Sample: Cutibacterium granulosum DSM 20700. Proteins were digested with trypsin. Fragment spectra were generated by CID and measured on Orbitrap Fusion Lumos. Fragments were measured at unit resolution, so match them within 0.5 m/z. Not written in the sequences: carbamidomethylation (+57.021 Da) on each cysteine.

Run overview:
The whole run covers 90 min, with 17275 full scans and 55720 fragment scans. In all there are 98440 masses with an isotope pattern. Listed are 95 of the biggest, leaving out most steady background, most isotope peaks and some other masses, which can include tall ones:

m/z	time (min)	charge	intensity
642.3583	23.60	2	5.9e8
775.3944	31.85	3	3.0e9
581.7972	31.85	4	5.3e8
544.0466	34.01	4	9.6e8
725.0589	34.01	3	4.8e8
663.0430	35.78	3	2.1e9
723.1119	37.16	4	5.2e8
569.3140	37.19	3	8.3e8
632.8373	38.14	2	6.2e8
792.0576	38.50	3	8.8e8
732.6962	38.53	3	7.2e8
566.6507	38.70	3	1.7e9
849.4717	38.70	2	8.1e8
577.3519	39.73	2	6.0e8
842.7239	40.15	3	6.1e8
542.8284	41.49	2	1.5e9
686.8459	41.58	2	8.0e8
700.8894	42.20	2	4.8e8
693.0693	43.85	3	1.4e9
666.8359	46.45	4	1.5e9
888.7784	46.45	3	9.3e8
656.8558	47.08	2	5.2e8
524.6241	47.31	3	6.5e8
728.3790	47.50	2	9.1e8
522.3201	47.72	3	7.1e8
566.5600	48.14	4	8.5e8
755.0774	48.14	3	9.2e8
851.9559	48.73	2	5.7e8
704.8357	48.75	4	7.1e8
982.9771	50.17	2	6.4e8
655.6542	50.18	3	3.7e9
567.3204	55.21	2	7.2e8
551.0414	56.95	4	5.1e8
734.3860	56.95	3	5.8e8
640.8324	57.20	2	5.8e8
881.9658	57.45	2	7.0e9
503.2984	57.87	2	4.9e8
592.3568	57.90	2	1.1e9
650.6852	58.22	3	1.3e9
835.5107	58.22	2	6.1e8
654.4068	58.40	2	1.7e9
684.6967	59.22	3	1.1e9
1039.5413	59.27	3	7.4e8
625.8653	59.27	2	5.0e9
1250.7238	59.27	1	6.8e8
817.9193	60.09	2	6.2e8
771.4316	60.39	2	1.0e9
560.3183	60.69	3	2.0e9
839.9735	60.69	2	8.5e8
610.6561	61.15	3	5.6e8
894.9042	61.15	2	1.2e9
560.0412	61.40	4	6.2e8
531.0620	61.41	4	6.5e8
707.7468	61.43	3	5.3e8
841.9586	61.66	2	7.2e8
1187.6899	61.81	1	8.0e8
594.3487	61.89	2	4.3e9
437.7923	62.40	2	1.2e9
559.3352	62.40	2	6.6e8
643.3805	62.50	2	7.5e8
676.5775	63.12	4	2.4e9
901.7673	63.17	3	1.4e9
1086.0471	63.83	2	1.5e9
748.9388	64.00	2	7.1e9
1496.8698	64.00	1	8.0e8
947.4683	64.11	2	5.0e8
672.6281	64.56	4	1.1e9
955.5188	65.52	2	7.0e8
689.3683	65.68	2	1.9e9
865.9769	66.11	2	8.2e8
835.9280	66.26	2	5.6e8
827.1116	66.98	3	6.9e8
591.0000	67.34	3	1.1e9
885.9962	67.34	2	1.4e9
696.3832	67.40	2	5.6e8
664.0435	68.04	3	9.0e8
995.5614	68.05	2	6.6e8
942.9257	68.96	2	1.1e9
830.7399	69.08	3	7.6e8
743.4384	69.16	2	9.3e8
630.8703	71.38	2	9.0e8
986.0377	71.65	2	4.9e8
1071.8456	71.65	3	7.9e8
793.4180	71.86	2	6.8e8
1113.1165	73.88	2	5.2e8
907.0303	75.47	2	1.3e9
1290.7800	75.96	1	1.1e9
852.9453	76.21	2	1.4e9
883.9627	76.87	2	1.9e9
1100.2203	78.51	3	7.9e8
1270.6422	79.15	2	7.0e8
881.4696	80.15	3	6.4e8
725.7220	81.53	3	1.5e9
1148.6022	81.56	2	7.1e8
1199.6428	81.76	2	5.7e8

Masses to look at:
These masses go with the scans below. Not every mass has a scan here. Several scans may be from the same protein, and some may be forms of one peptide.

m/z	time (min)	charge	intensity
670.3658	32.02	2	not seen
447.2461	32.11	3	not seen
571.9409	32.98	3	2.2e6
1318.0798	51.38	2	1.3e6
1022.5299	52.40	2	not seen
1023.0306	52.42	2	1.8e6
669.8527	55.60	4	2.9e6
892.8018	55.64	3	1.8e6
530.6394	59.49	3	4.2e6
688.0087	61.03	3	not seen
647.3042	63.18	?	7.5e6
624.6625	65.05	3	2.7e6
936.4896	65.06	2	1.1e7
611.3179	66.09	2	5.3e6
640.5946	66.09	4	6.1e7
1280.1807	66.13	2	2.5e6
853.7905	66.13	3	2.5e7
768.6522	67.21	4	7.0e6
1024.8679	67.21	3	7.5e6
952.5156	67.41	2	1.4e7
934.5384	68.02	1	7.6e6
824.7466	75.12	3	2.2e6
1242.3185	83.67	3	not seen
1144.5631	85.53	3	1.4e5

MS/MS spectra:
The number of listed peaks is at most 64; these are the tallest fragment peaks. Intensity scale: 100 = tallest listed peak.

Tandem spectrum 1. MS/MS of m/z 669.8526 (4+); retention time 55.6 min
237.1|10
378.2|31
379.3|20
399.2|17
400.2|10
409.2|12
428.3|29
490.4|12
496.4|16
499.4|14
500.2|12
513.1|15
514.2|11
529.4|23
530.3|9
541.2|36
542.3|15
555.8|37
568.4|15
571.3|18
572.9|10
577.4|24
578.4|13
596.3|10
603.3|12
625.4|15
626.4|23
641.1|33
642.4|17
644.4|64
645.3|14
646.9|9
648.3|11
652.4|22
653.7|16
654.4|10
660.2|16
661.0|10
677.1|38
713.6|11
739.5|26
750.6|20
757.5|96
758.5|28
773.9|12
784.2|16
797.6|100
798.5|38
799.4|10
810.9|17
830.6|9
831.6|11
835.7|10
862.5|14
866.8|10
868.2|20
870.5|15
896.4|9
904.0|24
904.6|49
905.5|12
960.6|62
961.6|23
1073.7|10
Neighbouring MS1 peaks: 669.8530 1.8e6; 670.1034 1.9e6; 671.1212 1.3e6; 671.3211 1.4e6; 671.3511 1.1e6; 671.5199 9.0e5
Explained peaks: y4+ (428.3); y5+ +T (529.4); y6+ +D (644.4); y7+ +I (757.5); y8+ +I (870.5); y15++ (784.2); b10++ (499.4); b11++ +L (555.8); b13++ +EL (677.1); b17++ (810.9); b17+++ (541.2); b18++ +W (904.0); b19++ +I (960.6); b19+++ (641.1); y6-H2O+ (626.4); y7-H2O+ (739.5); y5+ 13C (530.3); y6+ 13C (645.3); y7+ 13C (758.5)
Putative IDs: {"GRHTSTSAQALELPGGGWIIDTPGVR": "highly likely"}

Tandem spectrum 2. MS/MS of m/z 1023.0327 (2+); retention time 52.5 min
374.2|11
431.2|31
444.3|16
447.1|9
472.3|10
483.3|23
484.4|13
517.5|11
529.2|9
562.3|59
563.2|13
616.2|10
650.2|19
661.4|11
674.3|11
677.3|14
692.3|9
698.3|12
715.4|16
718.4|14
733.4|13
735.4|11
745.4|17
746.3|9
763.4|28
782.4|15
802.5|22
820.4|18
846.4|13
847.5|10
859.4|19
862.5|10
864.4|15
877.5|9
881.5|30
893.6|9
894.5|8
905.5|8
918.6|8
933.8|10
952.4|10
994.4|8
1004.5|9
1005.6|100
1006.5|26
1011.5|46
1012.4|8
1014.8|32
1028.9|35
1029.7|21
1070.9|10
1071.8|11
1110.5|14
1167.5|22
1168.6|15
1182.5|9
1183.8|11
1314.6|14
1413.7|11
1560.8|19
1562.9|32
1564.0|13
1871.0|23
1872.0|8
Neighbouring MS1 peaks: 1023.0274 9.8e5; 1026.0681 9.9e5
Explained peaks: y6+ (674.3); y7+ +Q (802.5); y8+ +G (859.4); y11+ +LPI (1182.5); b4+ (483.3); b6+ +YS (733.4); b7+ +E (862.5); b6-H2O+ (715.4); b10-H2O+ (1167.5)
Putative IDs: {"NRPDYSELPIGQVTAIDR isolated at M+1": "more likely than not"}

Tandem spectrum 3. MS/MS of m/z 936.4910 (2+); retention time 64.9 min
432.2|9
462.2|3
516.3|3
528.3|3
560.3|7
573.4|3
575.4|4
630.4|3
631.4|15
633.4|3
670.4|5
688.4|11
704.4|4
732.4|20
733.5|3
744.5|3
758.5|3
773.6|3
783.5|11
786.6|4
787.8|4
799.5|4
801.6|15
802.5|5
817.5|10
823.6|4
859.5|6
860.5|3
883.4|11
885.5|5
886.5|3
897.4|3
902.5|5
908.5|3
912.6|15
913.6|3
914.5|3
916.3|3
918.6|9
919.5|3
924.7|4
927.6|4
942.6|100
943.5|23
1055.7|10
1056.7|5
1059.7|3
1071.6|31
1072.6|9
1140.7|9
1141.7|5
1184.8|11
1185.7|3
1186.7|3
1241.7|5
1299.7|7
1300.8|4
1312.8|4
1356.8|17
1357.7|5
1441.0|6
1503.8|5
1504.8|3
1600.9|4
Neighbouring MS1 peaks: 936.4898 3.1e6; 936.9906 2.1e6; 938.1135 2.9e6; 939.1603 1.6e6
Explained peaks: y3+ +CPR (432.2); y4+ +Q (560.3); y5+ +A (631.4); y6+ +T (732.4); y8+ +PI (942.6); y9+ +E (1071.6); y10+ +L (1184.8); y11+ +D (1299.7); y12+ +G (1356.8); y13+ +F (1503.8); y15++ +AA (823.6); b5+ (516.3); b6+ +G (573.4); b7+ +D (688.4); b8+ +L (801.6); b11+ +EPI (1140.7); b12+ +T (1241.7); b13+ +A (1312.8); b14+ +Q (1441.0); b15+ +C (1600.9); b8-H2O+ (783.5); b9-H2O+ (912.6); a8+ (773.6); precursor-H2O++ (927.6); y6+ 13C (733.5); b8+ 13C (802.5); b9-H2O+ 13C (913.6); y8+ 13C (943.5); y9+ 13C (1072.6); b11+ 13C (1141.7); y10+ 13C (1185.7); y11+ 13C (1300.8); y12+ 13C (1357.7); y13+ 13C (1504.8)
Putative IDs: {"ILAAFGDLEPITAQCPR": "almost certain"}

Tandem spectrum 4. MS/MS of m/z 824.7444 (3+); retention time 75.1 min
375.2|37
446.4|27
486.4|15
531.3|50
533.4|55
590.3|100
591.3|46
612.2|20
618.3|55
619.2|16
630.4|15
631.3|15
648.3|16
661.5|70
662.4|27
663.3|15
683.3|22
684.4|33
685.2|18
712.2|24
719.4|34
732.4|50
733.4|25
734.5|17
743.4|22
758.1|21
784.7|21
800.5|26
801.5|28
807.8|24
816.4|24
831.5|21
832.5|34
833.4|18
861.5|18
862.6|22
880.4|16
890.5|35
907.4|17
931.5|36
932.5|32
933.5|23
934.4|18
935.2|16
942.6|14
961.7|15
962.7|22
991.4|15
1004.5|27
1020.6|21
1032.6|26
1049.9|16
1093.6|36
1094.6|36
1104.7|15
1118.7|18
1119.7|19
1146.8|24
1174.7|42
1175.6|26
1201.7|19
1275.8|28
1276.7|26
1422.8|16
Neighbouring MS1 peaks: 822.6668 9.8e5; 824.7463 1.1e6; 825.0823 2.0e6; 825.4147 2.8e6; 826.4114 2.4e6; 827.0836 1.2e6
Explained peaks: -
Putative IDs: no reliable match

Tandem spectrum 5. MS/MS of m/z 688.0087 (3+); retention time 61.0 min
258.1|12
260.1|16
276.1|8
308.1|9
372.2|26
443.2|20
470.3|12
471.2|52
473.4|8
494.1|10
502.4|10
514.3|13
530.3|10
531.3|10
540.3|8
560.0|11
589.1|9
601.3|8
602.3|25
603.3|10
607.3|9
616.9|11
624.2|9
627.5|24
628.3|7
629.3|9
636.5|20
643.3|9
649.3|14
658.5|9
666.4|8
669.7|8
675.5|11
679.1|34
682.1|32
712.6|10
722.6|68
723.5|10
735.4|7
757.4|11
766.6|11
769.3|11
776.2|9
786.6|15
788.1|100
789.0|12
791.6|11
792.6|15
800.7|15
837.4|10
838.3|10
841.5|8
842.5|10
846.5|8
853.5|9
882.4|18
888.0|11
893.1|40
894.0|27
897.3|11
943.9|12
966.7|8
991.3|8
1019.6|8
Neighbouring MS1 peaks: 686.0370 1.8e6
Explained peaks: y2+ +LK (260.1); y8+ (897.3); y11++ +FNI (636.5); y13++ +GD (722.6); y14++ +M (788.1); y15++ +V (837.4); b2+ +QF (276.1); b2-H2O+ (258.1); b3-NH3+ (372.2); b4-H2O+ (470.3); b4-NH3+ (471.2); b5-H2O+ (601.3); b5-NH3+ (602.3); b16-H2O++ (893.1); precursor-H2O+++ (682.1); b5-NH3+ 13C (603.3)
Putative IDs: {"QFLVMGDFNIAHENADLK": "highly likely"}

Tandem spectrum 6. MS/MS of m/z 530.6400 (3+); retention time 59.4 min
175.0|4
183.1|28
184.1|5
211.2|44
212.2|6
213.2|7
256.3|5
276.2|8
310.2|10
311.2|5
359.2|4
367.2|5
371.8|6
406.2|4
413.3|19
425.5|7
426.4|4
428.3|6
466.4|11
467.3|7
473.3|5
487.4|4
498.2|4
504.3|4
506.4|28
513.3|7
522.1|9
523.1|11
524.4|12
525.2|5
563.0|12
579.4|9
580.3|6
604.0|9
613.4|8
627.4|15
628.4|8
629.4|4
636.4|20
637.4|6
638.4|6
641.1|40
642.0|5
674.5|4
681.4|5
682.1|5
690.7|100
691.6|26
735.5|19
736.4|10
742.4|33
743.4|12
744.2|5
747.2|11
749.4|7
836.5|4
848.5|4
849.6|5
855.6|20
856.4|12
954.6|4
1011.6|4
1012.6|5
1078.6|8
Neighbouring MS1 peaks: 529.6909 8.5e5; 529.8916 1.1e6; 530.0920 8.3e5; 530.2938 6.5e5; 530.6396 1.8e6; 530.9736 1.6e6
Explained peaks: y2+ +TR (276.2); y3+ +H (413.3); y5+ +DV (627.4); y6+ +D (742.4); y6++ (371.8); y7+ +I (855.6); y7++ (428.3); y8+ +V (954.6); y9+ +G (1011.6); y9++ (506.4); y10++ +L (563.0); y12++ +GV (641.1); y13++ +V (690.7); y14++ +L (747.2); b2+ +PL (211.2); b3+ +V (310.2); b4+ +G (367.2); b5+ +V (466.4); b6+ +L (579.4); b7+ +G (636.4); b8+ +V (735.5); b9+ +I (848.5); b11+ +DD (1078.6); b10-H2O++ (473.3); a2+ (183.1); b7+ 13C (637.4); b8+ 13C (736.4); y6+ 13C (743.4); y7+ 13C (856.4)
Putative IDs: {"PLVGVLGVIDDVHTR": "almost certain"}

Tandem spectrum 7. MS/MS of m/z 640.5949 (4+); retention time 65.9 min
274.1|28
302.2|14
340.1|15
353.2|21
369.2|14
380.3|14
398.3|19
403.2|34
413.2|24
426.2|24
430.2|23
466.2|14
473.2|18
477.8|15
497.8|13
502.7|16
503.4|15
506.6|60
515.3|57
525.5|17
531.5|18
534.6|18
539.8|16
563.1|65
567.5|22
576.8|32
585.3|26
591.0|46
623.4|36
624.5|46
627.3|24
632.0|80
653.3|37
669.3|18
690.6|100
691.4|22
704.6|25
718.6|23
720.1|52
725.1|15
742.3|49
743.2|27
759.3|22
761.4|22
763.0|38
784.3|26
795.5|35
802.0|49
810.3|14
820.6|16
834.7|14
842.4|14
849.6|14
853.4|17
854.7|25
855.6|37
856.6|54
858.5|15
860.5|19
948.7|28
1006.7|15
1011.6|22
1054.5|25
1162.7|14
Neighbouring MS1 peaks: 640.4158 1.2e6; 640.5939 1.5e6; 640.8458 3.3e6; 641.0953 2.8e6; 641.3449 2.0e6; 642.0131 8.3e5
Compared with scan 6, the neutral mass is about 969.45 Da heavier. The peaks in common include scan 6's y3+, y5+, y6+, y7+, y9+, y9++ and y13++.
Explained peaks: y3+ +HTR (413.2); y5+ +DV (627.3); y6+ +D (742.3); y7+ +I (855.6); y8++ +V (477.8); y9+ +G (1011.6); y9++ (506.6); y13++ (690.6); y15++ +PL (795.5); y18+++ +RPN (653.3); y20+++ +SI (720.1); y21+++ +E (763.0); b3+ +TGD (274.1); b4+ +E (403.2); b7+ +SIR (759.3); b7++ (380.3); b10++ +PNP (534.6); b11++ +L (591.0); b13++ +VG (669.3); b14++ +V (718.6); b17++ +LGV (853.4); b6-H2O+ (585.3); y6+ 13C (743.2)
Putative IDs: {"TGDESIRPNPLVGVLGVIDDVHTR": "almost certain"}

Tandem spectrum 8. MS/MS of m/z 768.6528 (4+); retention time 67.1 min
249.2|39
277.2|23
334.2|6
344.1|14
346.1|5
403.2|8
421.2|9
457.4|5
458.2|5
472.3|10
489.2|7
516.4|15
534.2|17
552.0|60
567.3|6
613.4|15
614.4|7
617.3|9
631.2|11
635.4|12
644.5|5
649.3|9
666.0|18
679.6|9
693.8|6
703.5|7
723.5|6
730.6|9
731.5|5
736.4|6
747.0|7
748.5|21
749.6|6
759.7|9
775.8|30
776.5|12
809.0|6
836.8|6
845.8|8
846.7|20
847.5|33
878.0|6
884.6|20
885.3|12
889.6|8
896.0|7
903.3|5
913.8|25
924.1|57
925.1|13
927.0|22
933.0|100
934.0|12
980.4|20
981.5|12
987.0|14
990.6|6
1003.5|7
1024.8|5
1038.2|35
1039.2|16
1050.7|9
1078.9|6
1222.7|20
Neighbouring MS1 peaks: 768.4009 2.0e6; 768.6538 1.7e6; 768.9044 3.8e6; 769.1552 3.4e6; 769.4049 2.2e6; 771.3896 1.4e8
Explained peaks: y5+ (635.4); y9++ (552.0); y11++ +LD (666.0); y12++ +D (723.5); y21+++ (775.8); y24+++ +LDV (884.6); y26+++ +GS (933.0); y27+++ +Y (987.0); b2+ +LY (277.2); b3+ +G (334.2); b4+ +S (421.2); b5+ +L (534.2); b6+ +D (649.3); b7+ +V (748.5); y5-H2O+ (617.3); b4-H2O+ (403.2); b5-H2O+ (516.4); b6-H2O+ (631.2); a2+ (249.2); y25+++ or y16++ (913.8); b7+ 13C (749.6)
Putative IDs: {"LYGSLDVPVVTTRPGADLDPVRDMLTDR": "almost certain"}

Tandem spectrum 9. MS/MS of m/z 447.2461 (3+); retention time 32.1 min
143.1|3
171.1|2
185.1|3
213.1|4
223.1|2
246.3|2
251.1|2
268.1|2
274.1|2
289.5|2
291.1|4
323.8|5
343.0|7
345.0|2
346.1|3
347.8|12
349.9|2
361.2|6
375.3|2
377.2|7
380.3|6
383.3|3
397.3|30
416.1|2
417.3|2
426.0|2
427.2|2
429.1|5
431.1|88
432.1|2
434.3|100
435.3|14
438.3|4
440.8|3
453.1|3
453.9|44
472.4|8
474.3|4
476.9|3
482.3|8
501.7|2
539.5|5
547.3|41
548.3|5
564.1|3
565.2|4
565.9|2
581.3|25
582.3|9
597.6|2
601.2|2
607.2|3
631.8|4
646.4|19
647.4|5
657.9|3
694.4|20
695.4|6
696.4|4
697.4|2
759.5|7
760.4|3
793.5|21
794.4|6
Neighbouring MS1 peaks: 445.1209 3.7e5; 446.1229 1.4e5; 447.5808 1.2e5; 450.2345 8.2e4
Explained peaks: y3+ +ETK (377.2); y4+ +G (434.3); y5+ +L (547.3); y6+ +V (646.4); y6++ (323.8); y7+ +L (759.5); y7++ (380.3); b5+ (482.3); b6+ +V (581.3); b7+ +L (694.4); b7++ (347.8); b8+ +V (793.5); b8++ (397.3); b9++ +L (453.9); y4+ 13C (435.3); y5+ 13C (548.3); b6+ 13C (582.3); y6+ 13C (647.4); b7+ 13C (695.4); y7+ 13C (760.4); b8+ 13C (794.4)
Putative IDs: {"HTGDAVLVLGETK": "almost certain"}

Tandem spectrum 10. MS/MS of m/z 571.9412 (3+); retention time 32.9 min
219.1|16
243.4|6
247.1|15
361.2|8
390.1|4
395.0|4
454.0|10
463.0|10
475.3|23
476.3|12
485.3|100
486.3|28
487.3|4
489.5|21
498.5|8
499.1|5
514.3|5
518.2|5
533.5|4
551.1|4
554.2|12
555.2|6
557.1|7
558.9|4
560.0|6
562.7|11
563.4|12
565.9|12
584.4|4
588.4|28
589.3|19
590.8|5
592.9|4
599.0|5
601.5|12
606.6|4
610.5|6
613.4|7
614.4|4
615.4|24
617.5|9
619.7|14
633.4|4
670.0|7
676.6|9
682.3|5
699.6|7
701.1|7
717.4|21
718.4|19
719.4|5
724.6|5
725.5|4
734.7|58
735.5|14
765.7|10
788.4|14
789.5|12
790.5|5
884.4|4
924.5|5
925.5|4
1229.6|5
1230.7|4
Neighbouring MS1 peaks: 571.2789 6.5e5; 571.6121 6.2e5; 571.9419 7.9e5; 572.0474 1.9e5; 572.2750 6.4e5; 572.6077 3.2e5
Explained peaks: y4+ (485.3); y4++ (243.4); y5+ +V (584.4); y6+ +D (699.6); y9++ +HDN (533.5); y10++ +C (613.4); y11++ +L (670.0); y12++ +E (734.7); b2+ +FV (247.1); b4+ +EL (489.5); b9++ (565.9); b10+ +V (1229.6); b10++ (615.4); y6-NH3+ (682.3); a2+ (219.1); y4+ 13C (486.3); b10+ 13C (1230.7)
Putative IDs: {"FVELCHDNDVPVNR": "almost certain"}

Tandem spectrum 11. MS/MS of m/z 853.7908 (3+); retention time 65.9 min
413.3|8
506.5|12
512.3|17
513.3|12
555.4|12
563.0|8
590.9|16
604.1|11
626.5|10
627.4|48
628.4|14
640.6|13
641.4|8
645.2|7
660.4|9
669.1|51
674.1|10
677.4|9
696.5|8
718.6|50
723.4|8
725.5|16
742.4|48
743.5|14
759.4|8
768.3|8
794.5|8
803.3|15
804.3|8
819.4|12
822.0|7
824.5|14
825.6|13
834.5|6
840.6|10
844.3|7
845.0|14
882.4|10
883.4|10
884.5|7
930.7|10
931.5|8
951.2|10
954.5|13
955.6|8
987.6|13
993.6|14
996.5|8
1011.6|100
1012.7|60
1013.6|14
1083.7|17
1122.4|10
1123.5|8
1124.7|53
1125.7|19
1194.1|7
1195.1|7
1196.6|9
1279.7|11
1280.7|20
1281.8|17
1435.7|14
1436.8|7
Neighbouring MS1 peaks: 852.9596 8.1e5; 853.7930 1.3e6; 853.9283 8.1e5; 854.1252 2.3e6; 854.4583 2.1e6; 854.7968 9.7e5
Same neutral mass as scan 7, at another charge and at about the same time. The peaks in common include scan 7's b11++, b13++, b14++, y3+, y5+, y6+, y9+ and y9++.
Explained peaks: y3+ +HTR (413.3); y4+ +V (512.3); y5+ +D (627.4); y6+ +D (742.4); y8+ +VI (954.5); y9+ +G (1011.6); y9++ (506.5); y10+ +L (1124.7); y12+ +GV (1280.7); b7+ (759.4); b11++ (590.9); b12+ +V (1279.7); b12++ (640.6); b13++ +G (669.1); b14+ +V (1435.7); b14++ (718.6); b16++ +LG (803.3); y9-H2O+ (993.6); b16-H2O++ (794.5); y5+ 13C (628.4); y6+ 13C (743.5); y8+ 13C (955.6); y9+ 13C (1012.7); y10+ 13C (1125.7); y12+ 13C (1281.8); b14+ 13C (1436.8)
Putative IDs: {"TGDESIRPNPLVGVLGVIDDVHTR": "highly likely"}

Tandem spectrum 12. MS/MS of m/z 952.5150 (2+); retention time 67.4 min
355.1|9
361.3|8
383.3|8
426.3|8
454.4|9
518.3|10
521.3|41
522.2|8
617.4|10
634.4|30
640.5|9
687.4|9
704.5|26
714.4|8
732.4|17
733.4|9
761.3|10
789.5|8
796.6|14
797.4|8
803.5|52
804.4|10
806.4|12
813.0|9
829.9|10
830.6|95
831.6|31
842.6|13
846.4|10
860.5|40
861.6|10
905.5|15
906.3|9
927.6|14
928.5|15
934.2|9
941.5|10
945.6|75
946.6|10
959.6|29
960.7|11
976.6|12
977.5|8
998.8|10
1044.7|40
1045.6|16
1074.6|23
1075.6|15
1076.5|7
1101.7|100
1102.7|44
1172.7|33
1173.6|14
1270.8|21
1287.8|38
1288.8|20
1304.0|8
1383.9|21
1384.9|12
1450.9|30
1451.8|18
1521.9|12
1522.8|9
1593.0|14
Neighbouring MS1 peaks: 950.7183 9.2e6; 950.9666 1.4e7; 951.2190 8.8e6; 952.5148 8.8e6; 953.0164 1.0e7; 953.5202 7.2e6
Explained peaks: y3+ +LTK (361.3); y4+ +C (521.3); y5+ +L (634.4); y7+ +PV (830.6); y8+ +D (945.6); y9+ +V (1044.7); y10+ +G (1101.7); y11+ +A (1172.7); y12+ +D (1287.8); y13+ +Y (1450.9); y14+ +A (1521.9); y15+ +A (1593.0); b4+ (383.3); b5+ +A (454.4); b6+ +Y (617.4); b7+ +D (732.4); b8+ +A (803.5); b9+ +G (860.5); b10+ +V (959.6); b11+ +D (1074.6); b13+ +PV (1270.8); b14+ +L (1383.9); y8-H2O+ (927.6); y8-NH3+ (928.5); b7-H2O+ (714.4); b9-H2O+ (842.6); a5+ (426.3); a7+ (704.5); y4+ 13C (522.2); b8+ 13C (804.4); y7+ 13C (831.6); b9+ 13C (861.6); y8+ 13C (946.6); b10+ 13C (960.7); y9+ 13C (1045.6); b11+ 13C (1075.6); y10+ 13C (1102.7); y11+ 13C (1173.6); y12+ 13C (1288.8); b14+ 13C (1384.9); y13+ 13C (1451.8); y14+ 13C (1522.8)
Putative IDs: {"VLVAAYDAGVDPVLCLTK": "almost certain"}

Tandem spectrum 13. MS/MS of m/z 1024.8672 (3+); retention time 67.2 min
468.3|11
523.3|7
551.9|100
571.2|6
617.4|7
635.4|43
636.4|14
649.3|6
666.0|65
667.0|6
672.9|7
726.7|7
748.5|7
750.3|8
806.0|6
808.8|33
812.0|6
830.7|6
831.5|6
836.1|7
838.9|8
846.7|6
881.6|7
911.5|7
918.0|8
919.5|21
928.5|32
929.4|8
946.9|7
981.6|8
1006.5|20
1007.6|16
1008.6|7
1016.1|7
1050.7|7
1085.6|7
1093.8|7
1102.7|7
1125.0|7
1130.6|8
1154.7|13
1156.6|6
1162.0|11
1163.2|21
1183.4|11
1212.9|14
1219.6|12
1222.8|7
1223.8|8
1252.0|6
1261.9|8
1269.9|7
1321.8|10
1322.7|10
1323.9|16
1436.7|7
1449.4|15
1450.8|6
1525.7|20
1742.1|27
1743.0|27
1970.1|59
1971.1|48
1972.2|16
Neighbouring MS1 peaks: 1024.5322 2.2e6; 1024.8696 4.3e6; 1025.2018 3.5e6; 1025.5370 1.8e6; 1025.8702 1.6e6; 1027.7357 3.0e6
Explained peaks: -
Putative IDs: unidentified

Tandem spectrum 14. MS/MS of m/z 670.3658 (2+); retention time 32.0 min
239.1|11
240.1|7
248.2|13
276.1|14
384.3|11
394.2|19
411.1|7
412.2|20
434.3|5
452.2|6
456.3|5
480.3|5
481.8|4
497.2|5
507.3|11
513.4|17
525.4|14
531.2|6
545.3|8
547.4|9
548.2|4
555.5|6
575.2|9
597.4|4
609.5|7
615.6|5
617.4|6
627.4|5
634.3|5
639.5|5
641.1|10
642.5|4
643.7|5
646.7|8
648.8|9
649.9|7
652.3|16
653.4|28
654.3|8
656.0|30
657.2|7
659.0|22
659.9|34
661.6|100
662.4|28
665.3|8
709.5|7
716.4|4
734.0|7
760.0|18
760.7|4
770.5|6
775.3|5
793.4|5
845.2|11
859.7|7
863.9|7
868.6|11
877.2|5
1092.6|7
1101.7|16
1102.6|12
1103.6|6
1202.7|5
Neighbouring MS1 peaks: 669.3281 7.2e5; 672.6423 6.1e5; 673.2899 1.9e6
Same neutral mass as scan 9, in a different charge state and at about the same time. The peaks in common include that scan's b8+, y4+, y5+ and y6+.
Explained peaks: y2+ +TK (248.2); y4+ +GE (434.3); y5+ +L (547.4); y6+ +V (646.7); y11+ (1101.7); y12+ +T (1202.7); b2+ +HT (239.1); b4+ +GD (411.1); b8+ (793.4); b11+ +LGE (1092.6); b8-H2O+ (775.3); precursor-H2O++ (661.6); y5+ 13C (548.2); y11+ 13C (1102.6)
Putative IDs: {"HTGDAVLVLGETK": "almost certain"}

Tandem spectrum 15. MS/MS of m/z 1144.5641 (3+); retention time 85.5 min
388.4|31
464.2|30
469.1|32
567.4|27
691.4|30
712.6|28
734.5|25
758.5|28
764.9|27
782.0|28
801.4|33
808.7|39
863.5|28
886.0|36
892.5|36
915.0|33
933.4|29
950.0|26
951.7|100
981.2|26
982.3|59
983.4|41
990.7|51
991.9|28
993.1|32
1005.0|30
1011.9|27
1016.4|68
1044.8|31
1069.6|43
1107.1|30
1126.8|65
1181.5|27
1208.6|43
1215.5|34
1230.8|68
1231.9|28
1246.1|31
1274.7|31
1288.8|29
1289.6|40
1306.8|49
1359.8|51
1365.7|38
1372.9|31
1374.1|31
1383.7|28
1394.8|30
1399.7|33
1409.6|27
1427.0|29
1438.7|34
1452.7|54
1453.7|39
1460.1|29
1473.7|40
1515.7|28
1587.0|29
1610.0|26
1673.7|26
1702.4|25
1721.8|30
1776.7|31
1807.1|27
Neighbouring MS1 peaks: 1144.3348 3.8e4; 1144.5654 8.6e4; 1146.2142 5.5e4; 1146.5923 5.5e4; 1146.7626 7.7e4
Explained peaks: -
Putative IDs: no confident match

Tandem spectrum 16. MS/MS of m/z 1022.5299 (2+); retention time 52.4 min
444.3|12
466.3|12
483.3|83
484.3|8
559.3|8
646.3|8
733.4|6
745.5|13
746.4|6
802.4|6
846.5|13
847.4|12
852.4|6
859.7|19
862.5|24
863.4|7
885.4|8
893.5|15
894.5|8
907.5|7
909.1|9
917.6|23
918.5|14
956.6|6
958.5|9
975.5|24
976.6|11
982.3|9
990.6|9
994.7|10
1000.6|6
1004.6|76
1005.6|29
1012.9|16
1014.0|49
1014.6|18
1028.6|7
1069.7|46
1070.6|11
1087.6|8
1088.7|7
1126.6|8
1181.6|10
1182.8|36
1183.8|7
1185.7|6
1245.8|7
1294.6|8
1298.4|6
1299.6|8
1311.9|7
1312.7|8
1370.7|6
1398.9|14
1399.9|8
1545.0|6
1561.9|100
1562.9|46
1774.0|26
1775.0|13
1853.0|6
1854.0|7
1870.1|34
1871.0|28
Explained peaks: y7+ (802.4); y8+ +G (859.7); y10+ +PI (1069.7); y11+ +L (1182.8); y12+ +E (1311.9); y13+ +S (1398.9); y14+ +Y (1561.9); y16+ +PD (1774.0); b4+ (483.3); b5+ +Y (646.3); b6+ +S (733.4); b7+ +E (862.5); b8+ +L (975.5); b10+ +PI (1185.7); b12+ +GQ (1370.7); b17+ (1870.1); y14-NH3+ (1545.0); y17-H2O++ (956.6); b4-NH3+ (466.3); b8-NH3+ (958.5); b17-NH3+ (1853.0); precursor-H2O++ (1014.0); b4+ 13C (484.3); b7+ 13C (863.4); b8+ 13C (976.6); y10+ 13C (1070.6); y11+ 13C (1183.8); y13+ 13C (1399.9); y14+ 13C (1562.9); y16+ 13C (1775.0); b17-NH3+ 13C (1854.0); b17+ 13C (1871.0)
Putative IDs: {"NRPDYSELPIGQVTAIDR": "almost certain"}

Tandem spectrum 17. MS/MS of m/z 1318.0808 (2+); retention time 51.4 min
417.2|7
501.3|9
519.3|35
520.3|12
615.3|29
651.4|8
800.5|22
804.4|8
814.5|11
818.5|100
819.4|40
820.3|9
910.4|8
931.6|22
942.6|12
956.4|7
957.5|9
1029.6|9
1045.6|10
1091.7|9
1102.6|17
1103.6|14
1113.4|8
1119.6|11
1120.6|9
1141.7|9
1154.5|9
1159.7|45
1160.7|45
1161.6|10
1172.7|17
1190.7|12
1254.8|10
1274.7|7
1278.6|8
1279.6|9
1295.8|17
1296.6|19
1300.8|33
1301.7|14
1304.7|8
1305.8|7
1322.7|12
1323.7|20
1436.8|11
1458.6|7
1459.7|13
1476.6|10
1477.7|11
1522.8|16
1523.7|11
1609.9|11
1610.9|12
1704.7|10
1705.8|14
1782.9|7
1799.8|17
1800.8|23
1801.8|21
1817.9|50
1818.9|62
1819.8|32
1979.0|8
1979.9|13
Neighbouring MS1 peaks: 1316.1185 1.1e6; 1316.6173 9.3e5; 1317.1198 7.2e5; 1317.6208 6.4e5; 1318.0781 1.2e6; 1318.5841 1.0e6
Explained peaks: -
Putative IDs: unidentified

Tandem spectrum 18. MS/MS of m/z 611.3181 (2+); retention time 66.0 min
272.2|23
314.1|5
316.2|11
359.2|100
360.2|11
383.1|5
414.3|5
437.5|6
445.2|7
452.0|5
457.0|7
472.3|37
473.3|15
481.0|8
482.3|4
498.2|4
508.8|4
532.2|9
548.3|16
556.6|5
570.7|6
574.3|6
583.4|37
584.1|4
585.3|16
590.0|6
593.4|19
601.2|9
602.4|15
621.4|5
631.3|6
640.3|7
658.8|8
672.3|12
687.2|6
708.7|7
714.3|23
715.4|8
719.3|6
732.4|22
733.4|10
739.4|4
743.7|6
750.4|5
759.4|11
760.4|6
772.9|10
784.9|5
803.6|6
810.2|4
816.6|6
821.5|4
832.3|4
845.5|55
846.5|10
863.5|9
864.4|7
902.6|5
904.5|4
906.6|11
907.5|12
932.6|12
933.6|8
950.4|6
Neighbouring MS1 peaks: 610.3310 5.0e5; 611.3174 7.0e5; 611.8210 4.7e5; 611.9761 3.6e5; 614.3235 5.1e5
Explained peaks: y2+ +PR (272.2); y3+ +S (359.2); y4+ +L (472.3); y5+ +I (585.3); y6+ +S (672.3); y7+ +S (759.4); y8+ +F (906.6); b2+ +EW (316.2); b6+ (750.4); b7+ +L (863.5); b8+ +S (950.4); b3-H2O+ (445.2); b4-H2O+ (532.2); b6-H2O+ (732.4); b7-H2O+ (845.5); b8-H2O+ (932.6); precursor-H2O++ (602.4); y3+ 13C (360.2); y4+ 13C (473.3); b6-H2O+ 13C (733.4); y7+ 13C (760.4); b7-H2O+ 13C (846.5); b8-H2O+ 13C (933.6)
Putative IDs: {"EWFSSILSPR": "almost certain"}

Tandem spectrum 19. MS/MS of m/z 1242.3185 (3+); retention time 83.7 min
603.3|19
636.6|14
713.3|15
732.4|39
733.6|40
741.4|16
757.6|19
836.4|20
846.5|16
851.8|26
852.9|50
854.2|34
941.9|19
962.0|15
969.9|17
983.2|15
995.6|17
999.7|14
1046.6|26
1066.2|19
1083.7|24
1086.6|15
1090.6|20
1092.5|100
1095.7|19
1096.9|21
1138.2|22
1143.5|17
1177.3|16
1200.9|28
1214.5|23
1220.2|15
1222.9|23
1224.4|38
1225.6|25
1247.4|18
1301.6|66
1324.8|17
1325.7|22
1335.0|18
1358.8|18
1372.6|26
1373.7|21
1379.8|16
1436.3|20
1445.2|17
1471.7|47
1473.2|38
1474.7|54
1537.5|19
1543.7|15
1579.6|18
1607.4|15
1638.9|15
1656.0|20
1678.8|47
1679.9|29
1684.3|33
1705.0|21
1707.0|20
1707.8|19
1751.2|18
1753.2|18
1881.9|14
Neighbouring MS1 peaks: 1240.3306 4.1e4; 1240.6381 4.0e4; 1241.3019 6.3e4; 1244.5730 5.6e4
Explained peaks: -
Putative IDs: unknown

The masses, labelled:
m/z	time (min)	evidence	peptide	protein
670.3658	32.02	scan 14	HTGDAVLVLGETK	purL
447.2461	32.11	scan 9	HTGDAVLVLGETK	purL
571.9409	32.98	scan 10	FVELCHDNDVPVNR	purL
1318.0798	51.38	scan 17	not assigned	-
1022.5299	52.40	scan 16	NRPDYSELPIGQVTAIDR	rsgA
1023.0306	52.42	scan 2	NRPDYSELPIGQVTAIDR isolated at M+1 (uncertain)	rsgA, if the peptide is right
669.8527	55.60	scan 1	GRHTSTSAQALELPGGGWIIDTPGVR	rsgA
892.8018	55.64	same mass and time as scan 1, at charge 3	GRHTSTSAQALELPGGGWIIDTPGVR	rsgA
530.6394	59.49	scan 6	PLVGVLGVIDDVHTR	purL
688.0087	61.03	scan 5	QFLVMGDFNIAHENADLK	Exodeoxyribonuclease III (U1GDZ0)
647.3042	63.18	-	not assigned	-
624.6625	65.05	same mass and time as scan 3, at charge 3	ILAAFGDLEPITAQCPR	rsgA
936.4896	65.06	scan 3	ILAAFGDLEPITAQCPR	rsgA
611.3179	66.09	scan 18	EWFSSILSPR	Exodeoxyribonuclease III (U1GDZ0)
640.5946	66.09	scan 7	TGDESIRPNPLVGVLGVIDDVHTR	purL
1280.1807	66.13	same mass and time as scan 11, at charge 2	TGDESIRPNPLVGVLGVIDDVHTR	purL
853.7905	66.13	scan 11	TGDESIRPNPLVGVLGVIDDVHTR	purL
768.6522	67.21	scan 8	LYGSLDVPVVTTRPGADLDPVRDMLTDR	rsgA
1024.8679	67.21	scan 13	not assigned	-
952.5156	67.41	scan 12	VLVAAYDAGVDPVLCLTK	rsgA
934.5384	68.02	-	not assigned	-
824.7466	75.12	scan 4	not assigned	-
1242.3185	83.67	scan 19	not assigned	-
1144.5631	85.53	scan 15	not assigned	-

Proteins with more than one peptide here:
- Scans 1, 3, 8, 12 and 16: 5 peptides of Small ribosomal subunit biogenesis GTPase RsgA (rsgA, U1GIH5). These scans cover residues 32-49, 146-163, 175-202, 239-264 and 276-292 of its 336 residues. Scan 2 may belong here too.
- Scans 5 and 18: 2 peptides of Exodeoxyribonuclease III (H641_09290, U1GDZ0). These scans cover residues 177-194 and 211-220 of its 295 residues.
- Scans 6, 7, 9, 10, 11 and 14: 4 peptides of Phosphoribosylformylglycinamidine synthase subunit PurL (purL, A0A9X5R4J5). These scans cover residues 556-579, 586-598 and 701-714 of its 751 residues.